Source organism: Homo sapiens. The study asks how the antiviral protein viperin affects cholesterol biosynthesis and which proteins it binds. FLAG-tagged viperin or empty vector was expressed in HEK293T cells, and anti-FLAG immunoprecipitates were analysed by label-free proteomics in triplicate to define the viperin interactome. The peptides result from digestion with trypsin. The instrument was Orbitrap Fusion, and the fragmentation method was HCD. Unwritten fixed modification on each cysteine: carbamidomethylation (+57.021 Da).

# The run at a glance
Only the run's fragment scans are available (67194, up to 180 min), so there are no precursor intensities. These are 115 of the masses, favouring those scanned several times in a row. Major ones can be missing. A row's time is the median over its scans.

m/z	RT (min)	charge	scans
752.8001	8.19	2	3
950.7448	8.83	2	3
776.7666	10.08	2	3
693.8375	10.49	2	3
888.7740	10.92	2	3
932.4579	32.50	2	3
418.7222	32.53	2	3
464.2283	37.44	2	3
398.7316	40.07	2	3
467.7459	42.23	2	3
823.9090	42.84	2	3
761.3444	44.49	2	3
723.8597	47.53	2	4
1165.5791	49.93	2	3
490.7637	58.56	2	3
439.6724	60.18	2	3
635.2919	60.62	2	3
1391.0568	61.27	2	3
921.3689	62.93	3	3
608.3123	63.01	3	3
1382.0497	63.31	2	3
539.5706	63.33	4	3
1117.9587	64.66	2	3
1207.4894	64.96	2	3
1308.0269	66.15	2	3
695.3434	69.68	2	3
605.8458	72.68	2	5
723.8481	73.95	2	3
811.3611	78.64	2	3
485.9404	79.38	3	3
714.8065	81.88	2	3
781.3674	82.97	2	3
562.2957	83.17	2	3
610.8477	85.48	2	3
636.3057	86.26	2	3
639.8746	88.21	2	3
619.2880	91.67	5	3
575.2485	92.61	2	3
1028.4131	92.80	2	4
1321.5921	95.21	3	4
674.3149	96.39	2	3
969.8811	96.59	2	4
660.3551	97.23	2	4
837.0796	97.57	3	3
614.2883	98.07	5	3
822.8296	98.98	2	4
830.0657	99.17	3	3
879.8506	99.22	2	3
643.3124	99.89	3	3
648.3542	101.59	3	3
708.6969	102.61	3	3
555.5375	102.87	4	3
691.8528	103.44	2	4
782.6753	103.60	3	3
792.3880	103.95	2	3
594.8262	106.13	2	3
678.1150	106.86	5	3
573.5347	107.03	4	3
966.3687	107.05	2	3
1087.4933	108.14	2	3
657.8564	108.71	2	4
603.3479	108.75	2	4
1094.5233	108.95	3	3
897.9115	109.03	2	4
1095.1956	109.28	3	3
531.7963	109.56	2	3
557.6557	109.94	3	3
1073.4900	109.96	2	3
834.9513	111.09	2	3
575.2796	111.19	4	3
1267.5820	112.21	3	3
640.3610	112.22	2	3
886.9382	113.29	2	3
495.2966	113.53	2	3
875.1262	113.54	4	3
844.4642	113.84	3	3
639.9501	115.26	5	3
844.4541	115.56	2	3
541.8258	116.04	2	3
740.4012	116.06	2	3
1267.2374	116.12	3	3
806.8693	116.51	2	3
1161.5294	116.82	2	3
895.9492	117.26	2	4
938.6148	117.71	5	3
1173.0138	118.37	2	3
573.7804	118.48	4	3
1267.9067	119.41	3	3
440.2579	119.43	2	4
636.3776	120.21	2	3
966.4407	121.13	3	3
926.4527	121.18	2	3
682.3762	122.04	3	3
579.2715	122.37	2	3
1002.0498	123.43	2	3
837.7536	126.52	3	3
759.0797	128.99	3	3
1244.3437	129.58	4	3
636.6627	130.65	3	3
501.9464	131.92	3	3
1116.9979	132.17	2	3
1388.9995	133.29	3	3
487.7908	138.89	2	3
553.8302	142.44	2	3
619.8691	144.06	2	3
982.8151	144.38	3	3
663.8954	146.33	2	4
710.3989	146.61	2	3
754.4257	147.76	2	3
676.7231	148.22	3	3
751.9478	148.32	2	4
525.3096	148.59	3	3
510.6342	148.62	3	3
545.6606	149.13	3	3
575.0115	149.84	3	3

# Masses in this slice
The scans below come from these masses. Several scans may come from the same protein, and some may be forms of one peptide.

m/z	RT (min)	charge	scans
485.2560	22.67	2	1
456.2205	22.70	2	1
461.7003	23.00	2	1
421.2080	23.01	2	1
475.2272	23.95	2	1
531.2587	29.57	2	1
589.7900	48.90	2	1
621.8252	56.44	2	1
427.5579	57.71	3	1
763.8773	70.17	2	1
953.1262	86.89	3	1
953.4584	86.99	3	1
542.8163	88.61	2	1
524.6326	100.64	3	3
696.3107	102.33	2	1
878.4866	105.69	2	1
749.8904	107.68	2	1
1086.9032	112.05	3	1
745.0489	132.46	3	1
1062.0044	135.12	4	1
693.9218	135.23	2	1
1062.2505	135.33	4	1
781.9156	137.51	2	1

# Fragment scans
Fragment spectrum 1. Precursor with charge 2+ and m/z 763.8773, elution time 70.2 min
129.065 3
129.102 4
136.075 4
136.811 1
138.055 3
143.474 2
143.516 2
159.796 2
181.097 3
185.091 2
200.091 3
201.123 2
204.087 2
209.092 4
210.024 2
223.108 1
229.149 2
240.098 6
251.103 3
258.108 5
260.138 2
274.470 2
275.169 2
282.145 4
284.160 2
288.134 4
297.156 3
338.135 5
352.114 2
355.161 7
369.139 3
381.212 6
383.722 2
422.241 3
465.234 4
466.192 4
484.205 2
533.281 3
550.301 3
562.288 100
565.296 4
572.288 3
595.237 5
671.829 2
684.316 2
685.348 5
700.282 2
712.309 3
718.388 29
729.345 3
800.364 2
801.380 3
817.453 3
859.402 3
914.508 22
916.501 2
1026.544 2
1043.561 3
Suggested sequence: EPEQEPVPAQFQK
Certainty: high, 99%
Fragment ions: {"y1-H2O": 129.102, "b2-H2O": 209.092, "y2": 275.169, "int(PAQ)": 297.156, "b3-H2O": 338.135, "int(PEQ)": 355.161, "y3": 422.241, "b4-H2O": 466.192, "b4": 484.205, "y4-NH3": 533.281, "y4": 550.301, "b5-H2O": 595.237, "y6": 718.388, "y7": 817.453, "y8": 914.508, "y9-NH3": 1026.544, "y9": 1043.561}

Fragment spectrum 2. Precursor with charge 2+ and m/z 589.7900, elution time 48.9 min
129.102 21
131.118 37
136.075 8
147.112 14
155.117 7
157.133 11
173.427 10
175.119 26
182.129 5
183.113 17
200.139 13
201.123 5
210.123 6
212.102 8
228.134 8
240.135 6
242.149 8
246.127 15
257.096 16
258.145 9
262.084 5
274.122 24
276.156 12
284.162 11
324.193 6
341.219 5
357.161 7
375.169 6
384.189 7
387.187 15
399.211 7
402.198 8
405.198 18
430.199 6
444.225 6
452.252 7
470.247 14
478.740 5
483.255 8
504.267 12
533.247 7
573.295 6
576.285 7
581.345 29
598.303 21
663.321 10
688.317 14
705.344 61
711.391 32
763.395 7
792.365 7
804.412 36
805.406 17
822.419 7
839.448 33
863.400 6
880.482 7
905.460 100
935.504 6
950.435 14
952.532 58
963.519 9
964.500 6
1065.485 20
Suggested sequence: LCTVNSVEEK
Certainty: high, 99%
Fragment ions: {"y1-H2O": 129.102, "y1": 147.112, "a2": 246.127, "y2-H2O": 258.145, "b2": 274.122, "y2": 276.156, "b3-H2O": 357.161, "b3": 375.169, "y3-H2O": 387.187, "int(TVNS)": 402.198, "y3": 405.198, "y8-H2O^2+": 444.225, "y4": 504.267, "y9^2+": 533.247, "y5-H2O": 573.295, "y6-NH3": 688.317, "y6": 705.344, "y7": 804.412, "y8": 905.460, "y9": 1065.485}

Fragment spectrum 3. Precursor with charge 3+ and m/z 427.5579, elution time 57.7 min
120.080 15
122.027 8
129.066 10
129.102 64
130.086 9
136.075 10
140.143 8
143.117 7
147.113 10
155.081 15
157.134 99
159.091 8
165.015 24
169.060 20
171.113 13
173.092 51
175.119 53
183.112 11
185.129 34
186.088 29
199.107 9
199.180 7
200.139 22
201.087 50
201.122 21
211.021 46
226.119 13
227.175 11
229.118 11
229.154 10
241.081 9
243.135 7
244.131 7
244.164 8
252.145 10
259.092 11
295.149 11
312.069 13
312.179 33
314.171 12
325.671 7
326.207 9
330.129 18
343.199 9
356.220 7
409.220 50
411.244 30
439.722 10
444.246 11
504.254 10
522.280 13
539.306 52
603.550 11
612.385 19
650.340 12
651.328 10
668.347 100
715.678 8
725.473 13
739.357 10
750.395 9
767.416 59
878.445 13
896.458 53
Suggested sequence: ALAEEVEQVHR
Certainty: high, 99%
Fragment ions: {"a2": 157.134, "int(AE-CO)": 173.092, "y1": 175.119, "b2": 185.129, "int(AE)": 201.087, "int(EV-CO)": 201.122, "int(EV)": 229.118, "int(EE-H2O)": 241.081, "int(EE)": 259.092, "y2-NH3": 295.149, "y2": 312.179, "int(LAE)": 314.171, "y5-H2O^2+": 325.671, "int(AEE)": 330.129, "y3": 411.244, "y4-NH3": 522.280, "y4": 539.306, "y5-H2O": 650.340, "y5": 668.347, "y6-NH3": 750.395, "y6": 767.416, "y7-H2O": 878.445, "y7": 896.458}

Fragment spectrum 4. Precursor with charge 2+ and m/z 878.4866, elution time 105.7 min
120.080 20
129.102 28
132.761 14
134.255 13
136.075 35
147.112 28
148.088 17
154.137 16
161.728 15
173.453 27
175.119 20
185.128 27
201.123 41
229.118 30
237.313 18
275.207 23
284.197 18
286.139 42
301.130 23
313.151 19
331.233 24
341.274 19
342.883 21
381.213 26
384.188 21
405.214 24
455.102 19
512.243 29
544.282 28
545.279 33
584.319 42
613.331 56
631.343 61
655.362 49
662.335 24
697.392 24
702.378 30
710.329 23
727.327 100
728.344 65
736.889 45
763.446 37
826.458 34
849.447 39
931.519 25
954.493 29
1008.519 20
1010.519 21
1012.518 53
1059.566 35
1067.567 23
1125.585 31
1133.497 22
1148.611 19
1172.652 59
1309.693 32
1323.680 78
Suggested sequence: IAVYHLQELASAELAK
Certainty: high, 99%
Fragment ions: {"y1-H2O": 129.102, "Imm-Y": 136.075, "y1": 147.112, "b2": 185.128, "y2-NH3": 201.123, "b3": 284.197, "y3": 331.233, "b5": 584.319, "b11^2+": 613.331, "y12^2+": 655.362, "b6": 697.392, "y13^2+": 736.889, "y9": 931.519, "b8": 954.493, "y10": 1059.566, "y11": 1172.652, "y12": 1309.693}

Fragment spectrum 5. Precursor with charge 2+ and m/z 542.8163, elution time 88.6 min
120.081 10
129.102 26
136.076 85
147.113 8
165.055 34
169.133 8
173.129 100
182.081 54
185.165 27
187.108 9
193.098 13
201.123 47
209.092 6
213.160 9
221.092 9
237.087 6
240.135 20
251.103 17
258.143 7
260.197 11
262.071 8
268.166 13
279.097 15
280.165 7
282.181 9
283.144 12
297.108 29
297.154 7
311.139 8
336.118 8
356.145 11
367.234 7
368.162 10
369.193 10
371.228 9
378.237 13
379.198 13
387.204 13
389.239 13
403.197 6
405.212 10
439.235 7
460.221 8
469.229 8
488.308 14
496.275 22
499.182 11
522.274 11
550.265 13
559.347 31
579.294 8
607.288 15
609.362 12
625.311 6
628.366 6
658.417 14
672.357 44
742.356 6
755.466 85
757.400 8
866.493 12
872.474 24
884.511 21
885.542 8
Suggested sequence: LVSIPEEIGK
Certainty: fairly high, 90%
Fragment ions: {"y1-H2O": 129.102, "y1": 147.113, "a2": 185.165, "y2-NH3": 187.108, "b2": 213.160, "b3-H2O": 282.181, "y6": 672.357, "y8": 872.474}

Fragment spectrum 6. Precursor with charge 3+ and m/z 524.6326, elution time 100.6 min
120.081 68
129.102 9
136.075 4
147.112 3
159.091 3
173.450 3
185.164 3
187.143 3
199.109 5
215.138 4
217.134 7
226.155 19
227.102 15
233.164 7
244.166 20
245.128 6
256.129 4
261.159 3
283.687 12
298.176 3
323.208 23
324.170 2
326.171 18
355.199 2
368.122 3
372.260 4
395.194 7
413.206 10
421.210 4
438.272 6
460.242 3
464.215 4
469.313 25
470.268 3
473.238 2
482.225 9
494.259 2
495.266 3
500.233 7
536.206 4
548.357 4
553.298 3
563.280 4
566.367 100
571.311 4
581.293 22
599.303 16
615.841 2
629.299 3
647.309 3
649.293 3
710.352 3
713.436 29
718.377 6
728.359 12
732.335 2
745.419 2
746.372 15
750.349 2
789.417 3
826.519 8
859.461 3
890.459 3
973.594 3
Suggested sequence: PEVSSVFIFPPKPK
Certainty: high, 99%
Fragment ions: {"Imm-F": 120.081, "y1-H2O": 129.102, "y1": 147.112, "a2": 199.109, "int(FP-CO)": 217.134, "y2-H2O": 226.155, "b2": 227.102, "int(FI-CO)": 233.164, "y2": 244.166, "int(FP)": 245.128, "int(FI)": 261.159, "y5^2+": 283.687, "a3": 298.176, "int(PPK)": 323.208, "b3": 326.171, "y3": 372.260, "b4-H2O": 395.194, "b4": 413.206, "int(SSVF)": 421.210, "y4": 469.313, "b5-H2O": 482.225, "b5": 500.233, "y5": 566.367, "a6": 571.311, "b6-H2O": 581.293, "b6": 599.303, "y6": 713.436, "a7": 718.377, "b7-H2O": 728.359, "b7": 746.372, "y7": 826.519, "b8": 859.461, "y8": 973.594}

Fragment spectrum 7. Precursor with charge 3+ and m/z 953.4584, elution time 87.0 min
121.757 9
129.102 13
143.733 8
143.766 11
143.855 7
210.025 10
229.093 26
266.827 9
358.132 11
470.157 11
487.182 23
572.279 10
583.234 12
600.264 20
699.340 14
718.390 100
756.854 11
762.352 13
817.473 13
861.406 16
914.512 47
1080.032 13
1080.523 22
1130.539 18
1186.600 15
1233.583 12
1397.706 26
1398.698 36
Suggested sequence: NNEELVVSASCKEPEQ(+0.98)EPVPAQFQK
Certainty: medium, 70%
Runners-up: NNEELVVSASCKEPEQEPVPAQFQK isolated at M+1 (very low, 15%)
Deamidation and a 13C precursor both add about 1 Da.
Fragment ions, taking the likeliest candidate: {"y1-H2O": 129.102, "b2": 229.093, "b3": 358.132, "b4-NH3": 470.157, "b4": 487.182, "b5-NH3": 583.234, "b5": 600.264, "b6": 699.340, "y6": 718.390, "y7": 817.473, "y8": 914.512, "y19^2+": 1080.523, "y21^2+": 1186.600, "y12": 1398.698}

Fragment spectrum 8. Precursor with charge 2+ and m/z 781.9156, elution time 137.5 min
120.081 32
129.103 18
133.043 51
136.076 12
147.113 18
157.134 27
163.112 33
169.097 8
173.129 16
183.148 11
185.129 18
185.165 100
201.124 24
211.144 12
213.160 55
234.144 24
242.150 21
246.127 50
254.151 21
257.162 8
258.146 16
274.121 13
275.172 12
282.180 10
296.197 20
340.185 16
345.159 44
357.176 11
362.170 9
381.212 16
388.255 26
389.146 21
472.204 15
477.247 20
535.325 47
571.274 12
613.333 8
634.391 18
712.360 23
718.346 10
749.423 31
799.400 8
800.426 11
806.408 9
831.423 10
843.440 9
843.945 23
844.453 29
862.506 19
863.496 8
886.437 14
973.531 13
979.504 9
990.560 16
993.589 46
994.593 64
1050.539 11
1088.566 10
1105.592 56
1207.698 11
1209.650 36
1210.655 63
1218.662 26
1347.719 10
Suggested sequence: ALCIDQLDVFLQK
Certainty: high, 99%
Fragment ions: {"Imm-F": 120.081, "y1-H2O": 129.103, "Imm-C(cam)": 133.043, "y1": 147.113, "a2": 157.134, "b2": 185.129, "y2-H2O": 257.162, "y2-NH3": 258.146, "y2": 275.172, "b3": 345.159, "int(IDQ)": 357.176, "int(DVF)": 362.170, "y3": 388.255, "int(CID)": 389.146, "int(DQLD)": 472.204, "y4": 535.325, "y5": 634.391, "y6": 749.423, "y7": 862.506, "y8-NH3": 973.531, "y8": 990.560, "y9-NH3": 1088.566, "y9": 1105.592, "y10": 1218.662}

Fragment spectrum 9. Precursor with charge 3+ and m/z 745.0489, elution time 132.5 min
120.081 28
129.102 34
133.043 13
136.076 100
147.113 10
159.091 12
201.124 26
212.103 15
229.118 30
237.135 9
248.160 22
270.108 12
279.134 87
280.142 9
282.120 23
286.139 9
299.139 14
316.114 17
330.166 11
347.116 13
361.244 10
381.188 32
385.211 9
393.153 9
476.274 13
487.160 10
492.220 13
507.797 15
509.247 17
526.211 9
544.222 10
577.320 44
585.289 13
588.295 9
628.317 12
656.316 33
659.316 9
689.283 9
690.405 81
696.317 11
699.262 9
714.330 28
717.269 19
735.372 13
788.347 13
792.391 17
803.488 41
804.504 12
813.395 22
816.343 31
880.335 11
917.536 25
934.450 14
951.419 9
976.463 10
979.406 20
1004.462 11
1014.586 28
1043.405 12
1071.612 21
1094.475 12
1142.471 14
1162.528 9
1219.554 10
Suggested sequence: KIWCFGPDGTGPNILTDITK
Certainty: high, 99%
Fragment ions: {"Imm-F": 120.081, "y1-H2O": 129.102, "Imm-C(cam)": 133.043, "y1": 147.113, "Imm-W": 159.091, "y2": 248.160, "int(GPD)": 270.108, "b4-NH3^2+": 286.139, "int(LTD)": 330.166, "y3": 361.244, "y4": 476.274, "y9^2+": 507.797, "y5": 577.320, "b4": 588.295, "y6": 690.405, "b5": 735.372, "b6": 792.391, "y7": 803.488, "y8": 917.536, "b8": 1004.462, "y9": 1014.586, "y10": 1071.612, "b10": 1162.528, "b11": 1219.554}

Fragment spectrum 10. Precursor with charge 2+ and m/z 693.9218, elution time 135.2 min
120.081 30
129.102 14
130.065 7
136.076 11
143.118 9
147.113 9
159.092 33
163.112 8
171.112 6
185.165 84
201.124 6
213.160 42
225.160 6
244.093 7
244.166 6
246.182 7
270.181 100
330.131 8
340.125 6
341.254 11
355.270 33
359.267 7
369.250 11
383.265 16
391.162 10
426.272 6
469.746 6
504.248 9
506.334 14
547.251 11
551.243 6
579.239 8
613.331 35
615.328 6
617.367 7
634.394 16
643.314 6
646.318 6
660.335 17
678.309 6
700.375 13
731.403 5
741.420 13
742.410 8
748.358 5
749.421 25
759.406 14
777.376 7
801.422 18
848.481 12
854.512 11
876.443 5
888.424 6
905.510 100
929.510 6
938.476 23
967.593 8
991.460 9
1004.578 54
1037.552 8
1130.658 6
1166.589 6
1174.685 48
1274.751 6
Suggested sequence: IVGLVGVDQFLVK
Certainty: high, 99%
Fragment ions: {"Imm-F": 120.081, "y1-H2O": 129.102, "int(GL-CO)": 143.118, "y1": 147.113, "int(GL)": 171.112, "a2": 185.165, "b2": 213.160, "int(DQ)": 244.093, "y2": 246.182, "b3": 270.181, "y3-H2O": 341.254, "a4": 355.270, "y3": 359.267, "int(VGLV)": 369.250, "b4": 383.265, "int(DQF)": 391.162, "int(DQFL)": 504.248, "y4": 506.334, "y5-NH3": 617.367, "y5": 634.394, "y6-H2O": 731.403, "y6": 749.421, "y7": 848.481, "y8": 905.510, "y9": 1004.578, "y11": 1174.685}

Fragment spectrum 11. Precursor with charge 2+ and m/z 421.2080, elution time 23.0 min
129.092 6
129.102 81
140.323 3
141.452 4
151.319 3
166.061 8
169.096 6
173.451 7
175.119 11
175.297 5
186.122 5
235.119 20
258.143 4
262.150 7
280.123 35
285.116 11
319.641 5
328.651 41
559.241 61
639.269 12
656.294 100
Suggested sequence: GKPHCSR
Certainty: fairly high, 95%
Fragment ions: {"b2-NH3": 169.096, "y1": 175.119, "b2": 186.122, "int(PH)": 235.119, "y2": 262.150, "y4^2+": 280.123, "y5-H2O^2+": 319.641, "y5^2+": 328.651, "y4": 559.241, "y5-NH3": 639.269, "y5": 656.294}

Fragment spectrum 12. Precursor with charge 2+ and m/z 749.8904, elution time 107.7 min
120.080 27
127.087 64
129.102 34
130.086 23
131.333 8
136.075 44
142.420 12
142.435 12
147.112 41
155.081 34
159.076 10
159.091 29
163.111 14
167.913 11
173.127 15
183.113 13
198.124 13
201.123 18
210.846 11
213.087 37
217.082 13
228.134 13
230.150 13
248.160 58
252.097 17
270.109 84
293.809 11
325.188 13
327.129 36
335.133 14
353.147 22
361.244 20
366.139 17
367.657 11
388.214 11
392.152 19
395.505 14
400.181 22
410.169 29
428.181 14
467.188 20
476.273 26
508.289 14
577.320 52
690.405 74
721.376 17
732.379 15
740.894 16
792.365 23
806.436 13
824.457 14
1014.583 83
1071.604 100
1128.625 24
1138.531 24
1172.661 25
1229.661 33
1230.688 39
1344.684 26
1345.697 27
Against scan 9, the neutral mass is about 734.36 Da lighter. Shared peaks include that scan's y1, y2, y3, y4, y5, y6, y9 and y10. Shifted by that mass: that scan's b8 to 270.109 (b3 here), b10 to 428.181 (b5 here).
Suggested sequence: GPDGTGPNILTDITK
Certainty: high, 99%
Fragment ions: {"a2": 127.087, "y1-H2O": 129.102, "y1-NH3": 130.086, "y1": 147.112, "b2": 155.081, "int(GT)": 159.076, "int(PD)": 213.087, "int(TD)": 217.082, "int(NI)": 228.134, "y2-H2O": 230.150, "y2": 248.160, "b3-H2O": 252.097, "b3": 270.109, "int(PNI)": 325.188, "b4": 327.129, "y3": 361.244, "a5": 400.181, "b5-H2O": 410.169, "b5": 428.181, "b6-H2O": 467.188, "y4": 476.273, "y5": 577.320, "y6": 690.405, "y14^2+": 721.376, "parent-H2O^2+": 740.894, "b9-NH3": 792.365, "y9": 1014.583, "y10": 1071.604, "b12": 1138.531, "y11": 1172.661, "y12": 1229.661, "y13": 1344.684, "y13 isotope": 1345.697}

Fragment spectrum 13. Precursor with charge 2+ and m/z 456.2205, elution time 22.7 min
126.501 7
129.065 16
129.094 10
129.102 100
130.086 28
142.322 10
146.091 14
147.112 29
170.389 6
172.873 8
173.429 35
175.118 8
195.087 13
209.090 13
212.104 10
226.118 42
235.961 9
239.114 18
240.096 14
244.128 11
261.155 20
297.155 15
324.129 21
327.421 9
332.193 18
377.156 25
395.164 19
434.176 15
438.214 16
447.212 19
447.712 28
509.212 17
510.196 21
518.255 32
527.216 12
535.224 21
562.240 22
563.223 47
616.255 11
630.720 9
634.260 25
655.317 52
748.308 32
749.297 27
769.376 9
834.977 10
Suggested sequence: QQHGEANK
Certainty: high, 99%
Fragment ions: {"y1-H2O": 129.102, "y1-NH3": 130.086, "y1": 147.112, "int(HG)": 195.087, "b2-H2O": 239.114, "b2-NH3": 240.096, "y2-NH3": 244.128, "y2": 261.155, "int(HGE)": 324.129, "y3": 332.193, "b3-NH3": 377.156, "int(HGEA)": 395.164, "b4-NH3": 434.176, "parent-H2O^2+": 447.212, "parent-NH3^2+": 447.712, "y5": 518.255, "b5-H2O": 562.240, "b5-NH3": 563.223, "b6-NH3": 634.260, "y6": 655.317, "b7-NH3": 748.308}

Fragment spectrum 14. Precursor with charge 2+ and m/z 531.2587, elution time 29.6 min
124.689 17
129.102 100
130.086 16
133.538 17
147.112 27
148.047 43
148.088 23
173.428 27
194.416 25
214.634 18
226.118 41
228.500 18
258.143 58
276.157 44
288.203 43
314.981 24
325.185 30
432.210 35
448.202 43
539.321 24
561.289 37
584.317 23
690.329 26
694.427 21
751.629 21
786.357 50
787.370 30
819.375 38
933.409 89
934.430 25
Suggested sequence: KNEELGDEK
Certainty: high, 99%
Fragment ions: {"y1-H2O": 129.102, "y1-NH3": 130.086, "y1": 147.112, "b2-NH3": 226.118, "y2-H2O": 258.143, "y2": 276.157, "y4": 448.202, "y5": 561.289, "y6": 690.329, "b7": 786.357, "y7": 819.375, "y8": 933.409}

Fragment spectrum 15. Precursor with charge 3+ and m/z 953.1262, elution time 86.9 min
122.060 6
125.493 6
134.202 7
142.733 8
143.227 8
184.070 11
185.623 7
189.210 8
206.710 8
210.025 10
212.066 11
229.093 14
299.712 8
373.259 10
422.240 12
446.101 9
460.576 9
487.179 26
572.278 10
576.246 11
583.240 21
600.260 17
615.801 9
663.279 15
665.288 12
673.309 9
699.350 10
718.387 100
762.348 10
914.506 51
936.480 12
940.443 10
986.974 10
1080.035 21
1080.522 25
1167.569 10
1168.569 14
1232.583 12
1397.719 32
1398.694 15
Against scan 1, the neutral mass is about 1330.62 Da heavier. The peaks in common include scan 1's y3, y6 and y8.
Suggested sequence: NNEELVVSASCKEPEQEPVPAQFQK
Certainty: fairly high, 90%
Fragment ions: {"b2-NH3": 212.066, "b2": 229.093, "y3": 422.240, "b4": 487.179, "int(PAQFQ)": 572.278, "b5-NH3": 583.240, "b5": 600.260, "y12^2+": 699.350, "y6": 718.387, "y8": 914.506, "y17^2+": 986.974, "y19^2+": 1080.035, "y12": 1397.719}

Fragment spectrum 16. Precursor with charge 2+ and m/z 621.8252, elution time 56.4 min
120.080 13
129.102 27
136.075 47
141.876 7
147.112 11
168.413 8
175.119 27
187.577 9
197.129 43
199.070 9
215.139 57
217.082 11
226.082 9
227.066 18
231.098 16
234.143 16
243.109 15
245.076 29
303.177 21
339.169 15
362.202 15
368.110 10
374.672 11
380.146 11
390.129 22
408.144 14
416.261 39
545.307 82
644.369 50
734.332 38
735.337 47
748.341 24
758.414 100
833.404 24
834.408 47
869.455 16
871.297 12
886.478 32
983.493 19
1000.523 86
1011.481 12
Suggested sequence: EINQNVEIQR
Certainty: high, 99%
Fragment ions: {"y1": 175.119, "a2": 215.139, "int(NQ)": 243.109, "y2": 303.177, "b3-H2O": 339.169, "y3": 416.261, "y4": 545.307, "y5": 644.369, "y6": 758.414, "y7-NH3": 869.455, "y7": 886.478, "y8-NH3": 983.493, "y8": 1000.523}

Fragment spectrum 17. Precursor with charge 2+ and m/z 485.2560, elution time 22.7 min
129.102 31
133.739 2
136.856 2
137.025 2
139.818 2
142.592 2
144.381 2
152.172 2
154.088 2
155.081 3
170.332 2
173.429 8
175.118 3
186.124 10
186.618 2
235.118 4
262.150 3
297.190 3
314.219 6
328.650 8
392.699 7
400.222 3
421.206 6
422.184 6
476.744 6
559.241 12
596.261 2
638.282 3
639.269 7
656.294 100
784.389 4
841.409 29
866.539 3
Relative to scan 11, this peptide measures about 128.10 Da heavier. Recurring here: that scan's y1, y2, y4, y5 and y5^2+. Shifted by that mass: that scan's b2 to 314.219 (b3 here).
Suggested sequence: KGKPHCSR
Certainty: high, 99%
Fragment ions: {"y1": 175.118, "b2": 186.124, "int(PH)": 235.118, "y2": 262.150, "b3-NH3": 297.190, "b3": 314.219, "y5^2+": 328.650, "y6^2+": 392.699, "y7^2+": 421.206, "y3": 422.184, "parent-NH3^2+": 476.744, "y4": 559.241, "y5-H2O": 638.282, "y5-NH3": 639.269, "y5": 656.294, "y6": 784.389, "y7": 841.409}

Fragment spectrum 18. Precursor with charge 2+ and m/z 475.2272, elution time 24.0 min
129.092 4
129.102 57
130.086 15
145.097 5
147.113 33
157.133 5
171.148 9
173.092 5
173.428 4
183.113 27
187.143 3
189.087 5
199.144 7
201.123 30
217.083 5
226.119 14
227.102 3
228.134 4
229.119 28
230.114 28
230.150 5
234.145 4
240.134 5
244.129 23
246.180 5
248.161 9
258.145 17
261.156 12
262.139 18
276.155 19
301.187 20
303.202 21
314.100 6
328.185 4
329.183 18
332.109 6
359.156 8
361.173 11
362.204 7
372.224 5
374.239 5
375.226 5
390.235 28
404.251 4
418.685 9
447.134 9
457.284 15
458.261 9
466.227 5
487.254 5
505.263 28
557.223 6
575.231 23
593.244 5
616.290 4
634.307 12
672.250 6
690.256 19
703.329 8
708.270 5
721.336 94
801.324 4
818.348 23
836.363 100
Suggested sequence: LDSEDKDK
Certainty: high, 99%
Fragment ions: {"y1-H2O": 129.102, "y1-NH3": 130.086, "y1": 147.113, "int(SE-CO)": 189.087, "a2": 201.123, "int(SE)": 217.083, "b2": 229.119, "y2-H2O": 244.129, "y2": 262.139, "int(DSE-H2O)": 314.100, "int(DSE)": 332.109, "int(DKD)": 359.156, "y6^2+": 361.173, "y3-H2O": 372.224, "y3": 390.235, "y7^2+": 418.685, "int(DSED)": 447.134, "parent-H2O^2+": 466.227, "y4-H2O": 487.254, "y4": 505.263, "y5-H2O": 616.290, "y5": 634.307, "y6-H2O": 703.329, "y6": 721.336, "y7-H2O": 818.348, "y7": 836.363}

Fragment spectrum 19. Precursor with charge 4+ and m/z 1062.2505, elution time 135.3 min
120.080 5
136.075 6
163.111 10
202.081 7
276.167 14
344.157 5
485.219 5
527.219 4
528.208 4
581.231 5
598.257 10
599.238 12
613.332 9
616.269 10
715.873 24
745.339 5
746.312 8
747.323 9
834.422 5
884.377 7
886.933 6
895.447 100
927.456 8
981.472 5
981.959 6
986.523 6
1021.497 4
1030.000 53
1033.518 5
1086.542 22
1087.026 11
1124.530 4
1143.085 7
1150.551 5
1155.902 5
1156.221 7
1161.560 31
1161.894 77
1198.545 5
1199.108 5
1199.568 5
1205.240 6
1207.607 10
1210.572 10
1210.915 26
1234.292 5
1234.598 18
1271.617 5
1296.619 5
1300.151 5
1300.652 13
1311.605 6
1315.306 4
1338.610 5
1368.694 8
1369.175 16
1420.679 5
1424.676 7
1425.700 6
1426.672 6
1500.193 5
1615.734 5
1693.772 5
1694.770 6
Suggested sequence: SNTGGQAFPQCVFDHWQ(+0.98)ILPGDPFDNSSRPSQVVAETR
Certainty: medium, 70%
Runners-up: SNTGGQAFPQCVFDHWQILPGDPFDNSSRPSQVVAETR isolated at M+1 (very low, 30%)
Deamidation and a 13C precursor both add about 1 Da.
Fragment ions, taking the likeliest candidate: {"Imm-F": 120.080, "b2": 202.081, "y2": 276.167, "int(TGGQ)": 344.157, "int(PQCV)": 485.219, "b6-H2O": 527.219, "b6-NH3": 528.208, "b7-H2O": 598.257, "b7-NH3": 599.238, "b7": 616.269, "y13^2+": 715.873, "b8-H2O": 745.339, "b8-NH3": 746.312, "y16-NH3^2+": 886.933, "y16^2+": 895.447, "y18^2+": 981.472, "y9": 986.523, "y19-NH3^2+": 1021.497, "y19^2+": 1030.000, "y27^3+": 1033.518, "y20^2+": 1086.542, "y21^2+": 1143.085, "y30^3+": 1161.894, "y22-NH3^2+": 1199.108, "y22^2+": 1207.607, "y31^3+": 1210.915, "y32^3+": 1234.598, "y23^2+": 1300.652, "y35^3+": 1315.306, "y24^2+": 1369.175, "y25^2+": 1426.672, "y26^2+": 1500.193, "y29^2+": 1693.772}

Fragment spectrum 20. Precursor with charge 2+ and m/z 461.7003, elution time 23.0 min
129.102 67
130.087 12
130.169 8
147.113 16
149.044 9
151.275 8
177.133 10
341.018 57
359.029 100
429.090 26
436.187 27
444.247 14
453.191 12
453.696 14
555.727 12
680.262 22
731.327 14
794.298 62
Suggested sequence: KNEDCEK
Certainty: high, 99%
Fragment ions: {"y1-H2O": 129.102, "y1-NH3": 130.087, "y1": 147.113, "y3": 436.187, "parent-NH3^2+": 453.191, "y5": 680.262, "y6": 794.298}

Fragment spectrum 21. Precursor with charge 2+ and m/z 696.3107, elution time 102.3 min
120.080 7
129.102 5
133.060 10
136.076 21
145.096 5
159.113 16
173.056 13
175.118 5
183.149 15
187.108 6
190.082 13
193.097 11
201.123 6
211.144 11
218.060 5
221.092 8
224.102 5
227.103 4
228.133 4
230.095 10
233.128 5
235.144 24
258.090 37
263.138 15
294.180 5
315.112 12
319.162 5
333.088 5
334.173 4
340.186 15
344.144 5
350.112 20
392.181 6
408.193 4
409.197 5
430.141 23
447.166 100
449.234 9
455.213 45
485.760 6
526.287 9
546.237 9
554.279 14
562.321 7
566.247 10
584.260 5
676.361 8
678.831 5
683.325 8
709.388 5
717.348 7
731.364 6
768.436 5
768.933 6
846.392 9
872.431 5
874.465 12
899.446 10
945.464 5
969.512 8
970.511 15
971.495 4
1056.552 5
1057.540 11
Suggested sequence: YVEPIEDVPCGN
Certainty: high, 99%
Fragment ions: {"y1": 133.060, "Imm-Y": 136.076, "y2-NH3": 173.056, "y2": 190.082, "a2": 235.144, "b2": 263.138, "int(PCG)": 315.112, "y3-NH3": 333.088, "int(EPI)": 340.186, "int(EDV)": 344.144, "y3": 350.112, "b3": 392.181, "y4-NH3": 430.141, "y4": 447.166, "int(PIED)": 455.213, "y5": 546.237, "int(PIEDV)": 554.279, "b6": 731.364, "b7": 846.392, "b8": 945.464}

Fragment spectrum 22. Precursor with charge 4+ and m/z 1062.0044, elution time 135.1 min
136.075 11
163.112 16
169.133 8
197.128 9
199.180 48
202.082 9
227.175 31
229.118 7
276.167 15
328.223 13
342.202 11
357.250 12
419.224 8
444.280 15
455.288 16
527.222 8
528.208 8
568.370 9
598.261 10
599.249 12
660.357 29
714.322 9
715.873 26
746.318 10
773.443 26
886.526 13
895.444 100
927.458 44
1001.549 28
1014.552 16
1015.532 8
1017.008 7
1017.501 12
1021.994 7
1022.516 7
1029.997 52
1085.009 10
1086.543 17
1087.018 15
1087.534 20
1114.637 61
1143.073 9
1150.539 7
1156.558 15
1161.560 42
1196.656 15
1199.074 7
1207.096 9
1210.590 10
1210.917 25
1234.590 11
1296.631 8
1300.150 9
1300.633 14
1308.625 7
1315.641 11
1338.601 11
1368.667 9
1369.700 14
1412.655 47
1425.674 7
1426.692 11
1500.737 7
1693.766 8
Suggested sequence: SNTGGQAFPQCVFDHWQILPGDPFDNSSRPSQVVAETR
Certainty: fairly high, 90%
Fragment ions: {"b2": 202.082, "y2": 276.167, "b6-H2O": 527.222, "b6-NH3": 528.208, "b7-H2O": 598.261, "b7-NH3": 599.249, "y13^2+": 715.873, "b8-NH3": 746.318, "y16^2+": 895.444, "y19^2+": 1029.997, "b19-H2O^2+": 1085.009, "y20^2+": 1086.543, "y21^2+": 1143.073, "y30^3+": 1161.560, "y22^2+": 1207.096, "y31^3+": 1210.590, "y31^3+ isotope": 1210.917, "y23^2+": 1300.150, "y24^2+": 1368.667}

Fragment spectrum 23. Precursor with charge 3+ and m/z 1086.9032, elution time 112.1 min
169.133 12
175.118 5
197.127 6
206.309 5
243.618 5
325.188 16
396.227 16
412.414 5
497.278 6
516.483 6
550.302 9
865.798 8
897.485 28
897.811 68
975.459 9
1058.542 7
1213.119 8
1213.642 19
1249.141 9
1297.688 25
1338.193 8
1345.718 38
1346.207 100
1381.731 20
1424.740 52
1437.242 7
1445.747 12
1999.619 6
Suggested sequence: unassigned

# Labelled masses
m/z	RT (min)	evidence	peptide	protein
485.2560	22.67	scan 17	KGKPHCSR	RPL6
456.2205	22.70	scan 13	QQHGEANK	BCAS2
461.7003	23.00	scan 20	KNEDCEK	NOL7
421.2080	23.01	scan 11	GKPHCSR	RPL6
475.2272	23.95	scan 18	LDSEDKDK	EEF2
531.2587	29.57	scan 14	KNEELGDEK	LRCH2
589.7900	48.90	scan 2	LCTVNSVEEK	SMARCA4 (or a close relative)
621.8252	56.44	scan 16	EINQNVEIQR	BICD2
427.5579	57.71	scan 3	ALAEEVEQVHR	APOL2
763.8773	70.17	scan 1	EPEQEPVPAQFQK	ZNF512
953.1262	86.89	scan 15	NNEELVVSASCKEPEQEPVPAQFQK	ZNF512
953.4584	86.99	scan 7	NNEELVVSASCKEPEQ(+0.98)EPVPAQFQK (uncertain)	ZNF512
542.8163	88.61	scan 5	LVSIPEEIGK	LRCH2
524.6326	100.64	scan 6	PEVSSVFIFPPKPK	-
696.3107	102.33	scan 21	YVEPIEDVPCGN	EEF2
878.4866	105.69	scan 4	IAVYHLQELASAELAK	ZNF512
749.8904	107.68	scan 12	GPDGTGPNILTDITK	EEF2
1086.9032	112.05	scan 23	unlabelled	-
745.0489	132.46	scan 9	KIWCFGPDGTGPNILTDITK	EEF2
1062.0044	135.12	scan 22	SNTGGQAFPQCVFDHWQILPGDPFDNSSRPSQVVAETR	EEF2
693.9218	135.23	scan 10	IVGLVGVDQFLVK	EEF2
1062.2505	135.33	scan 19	SNTGGQAFPQCVFDHWQ(+0.98)ILPGDPFDNSSRPSQVVAETR (uncertain)	EEF2
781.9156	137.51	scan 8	ALCIDQLDVFLQK	RBM26

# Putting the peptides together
- Scans 1, 4, 7 and 15: 3 peptides of Zinc finger protein 512 (ZNF512, Q96ME7). These scans cover residues 345-360 and 530-554 of its 567 residues.
- Scans 5 and 14: 2 peptides of Leucine-rich repeat and calponin homology domain-containing protein 2 (LRCH2, Q5VUJ6). These scans cover residues 191-200 and 443-451 of its 765 residues.
- Scans 9, 10, 12, 18, 19, 21 and 22: 6 peptides of Elongation factor 2 (EEF2, P13639). These scans cover residues 323-330, 457-481, 648-667 and 802-839 of its 858 residues.
- Scans 11 and 17: 2 peptides of Large ribosomal subunit protein eL6 (RPL6, Q02878). These scans cover residues 39-46 of its 288 residues.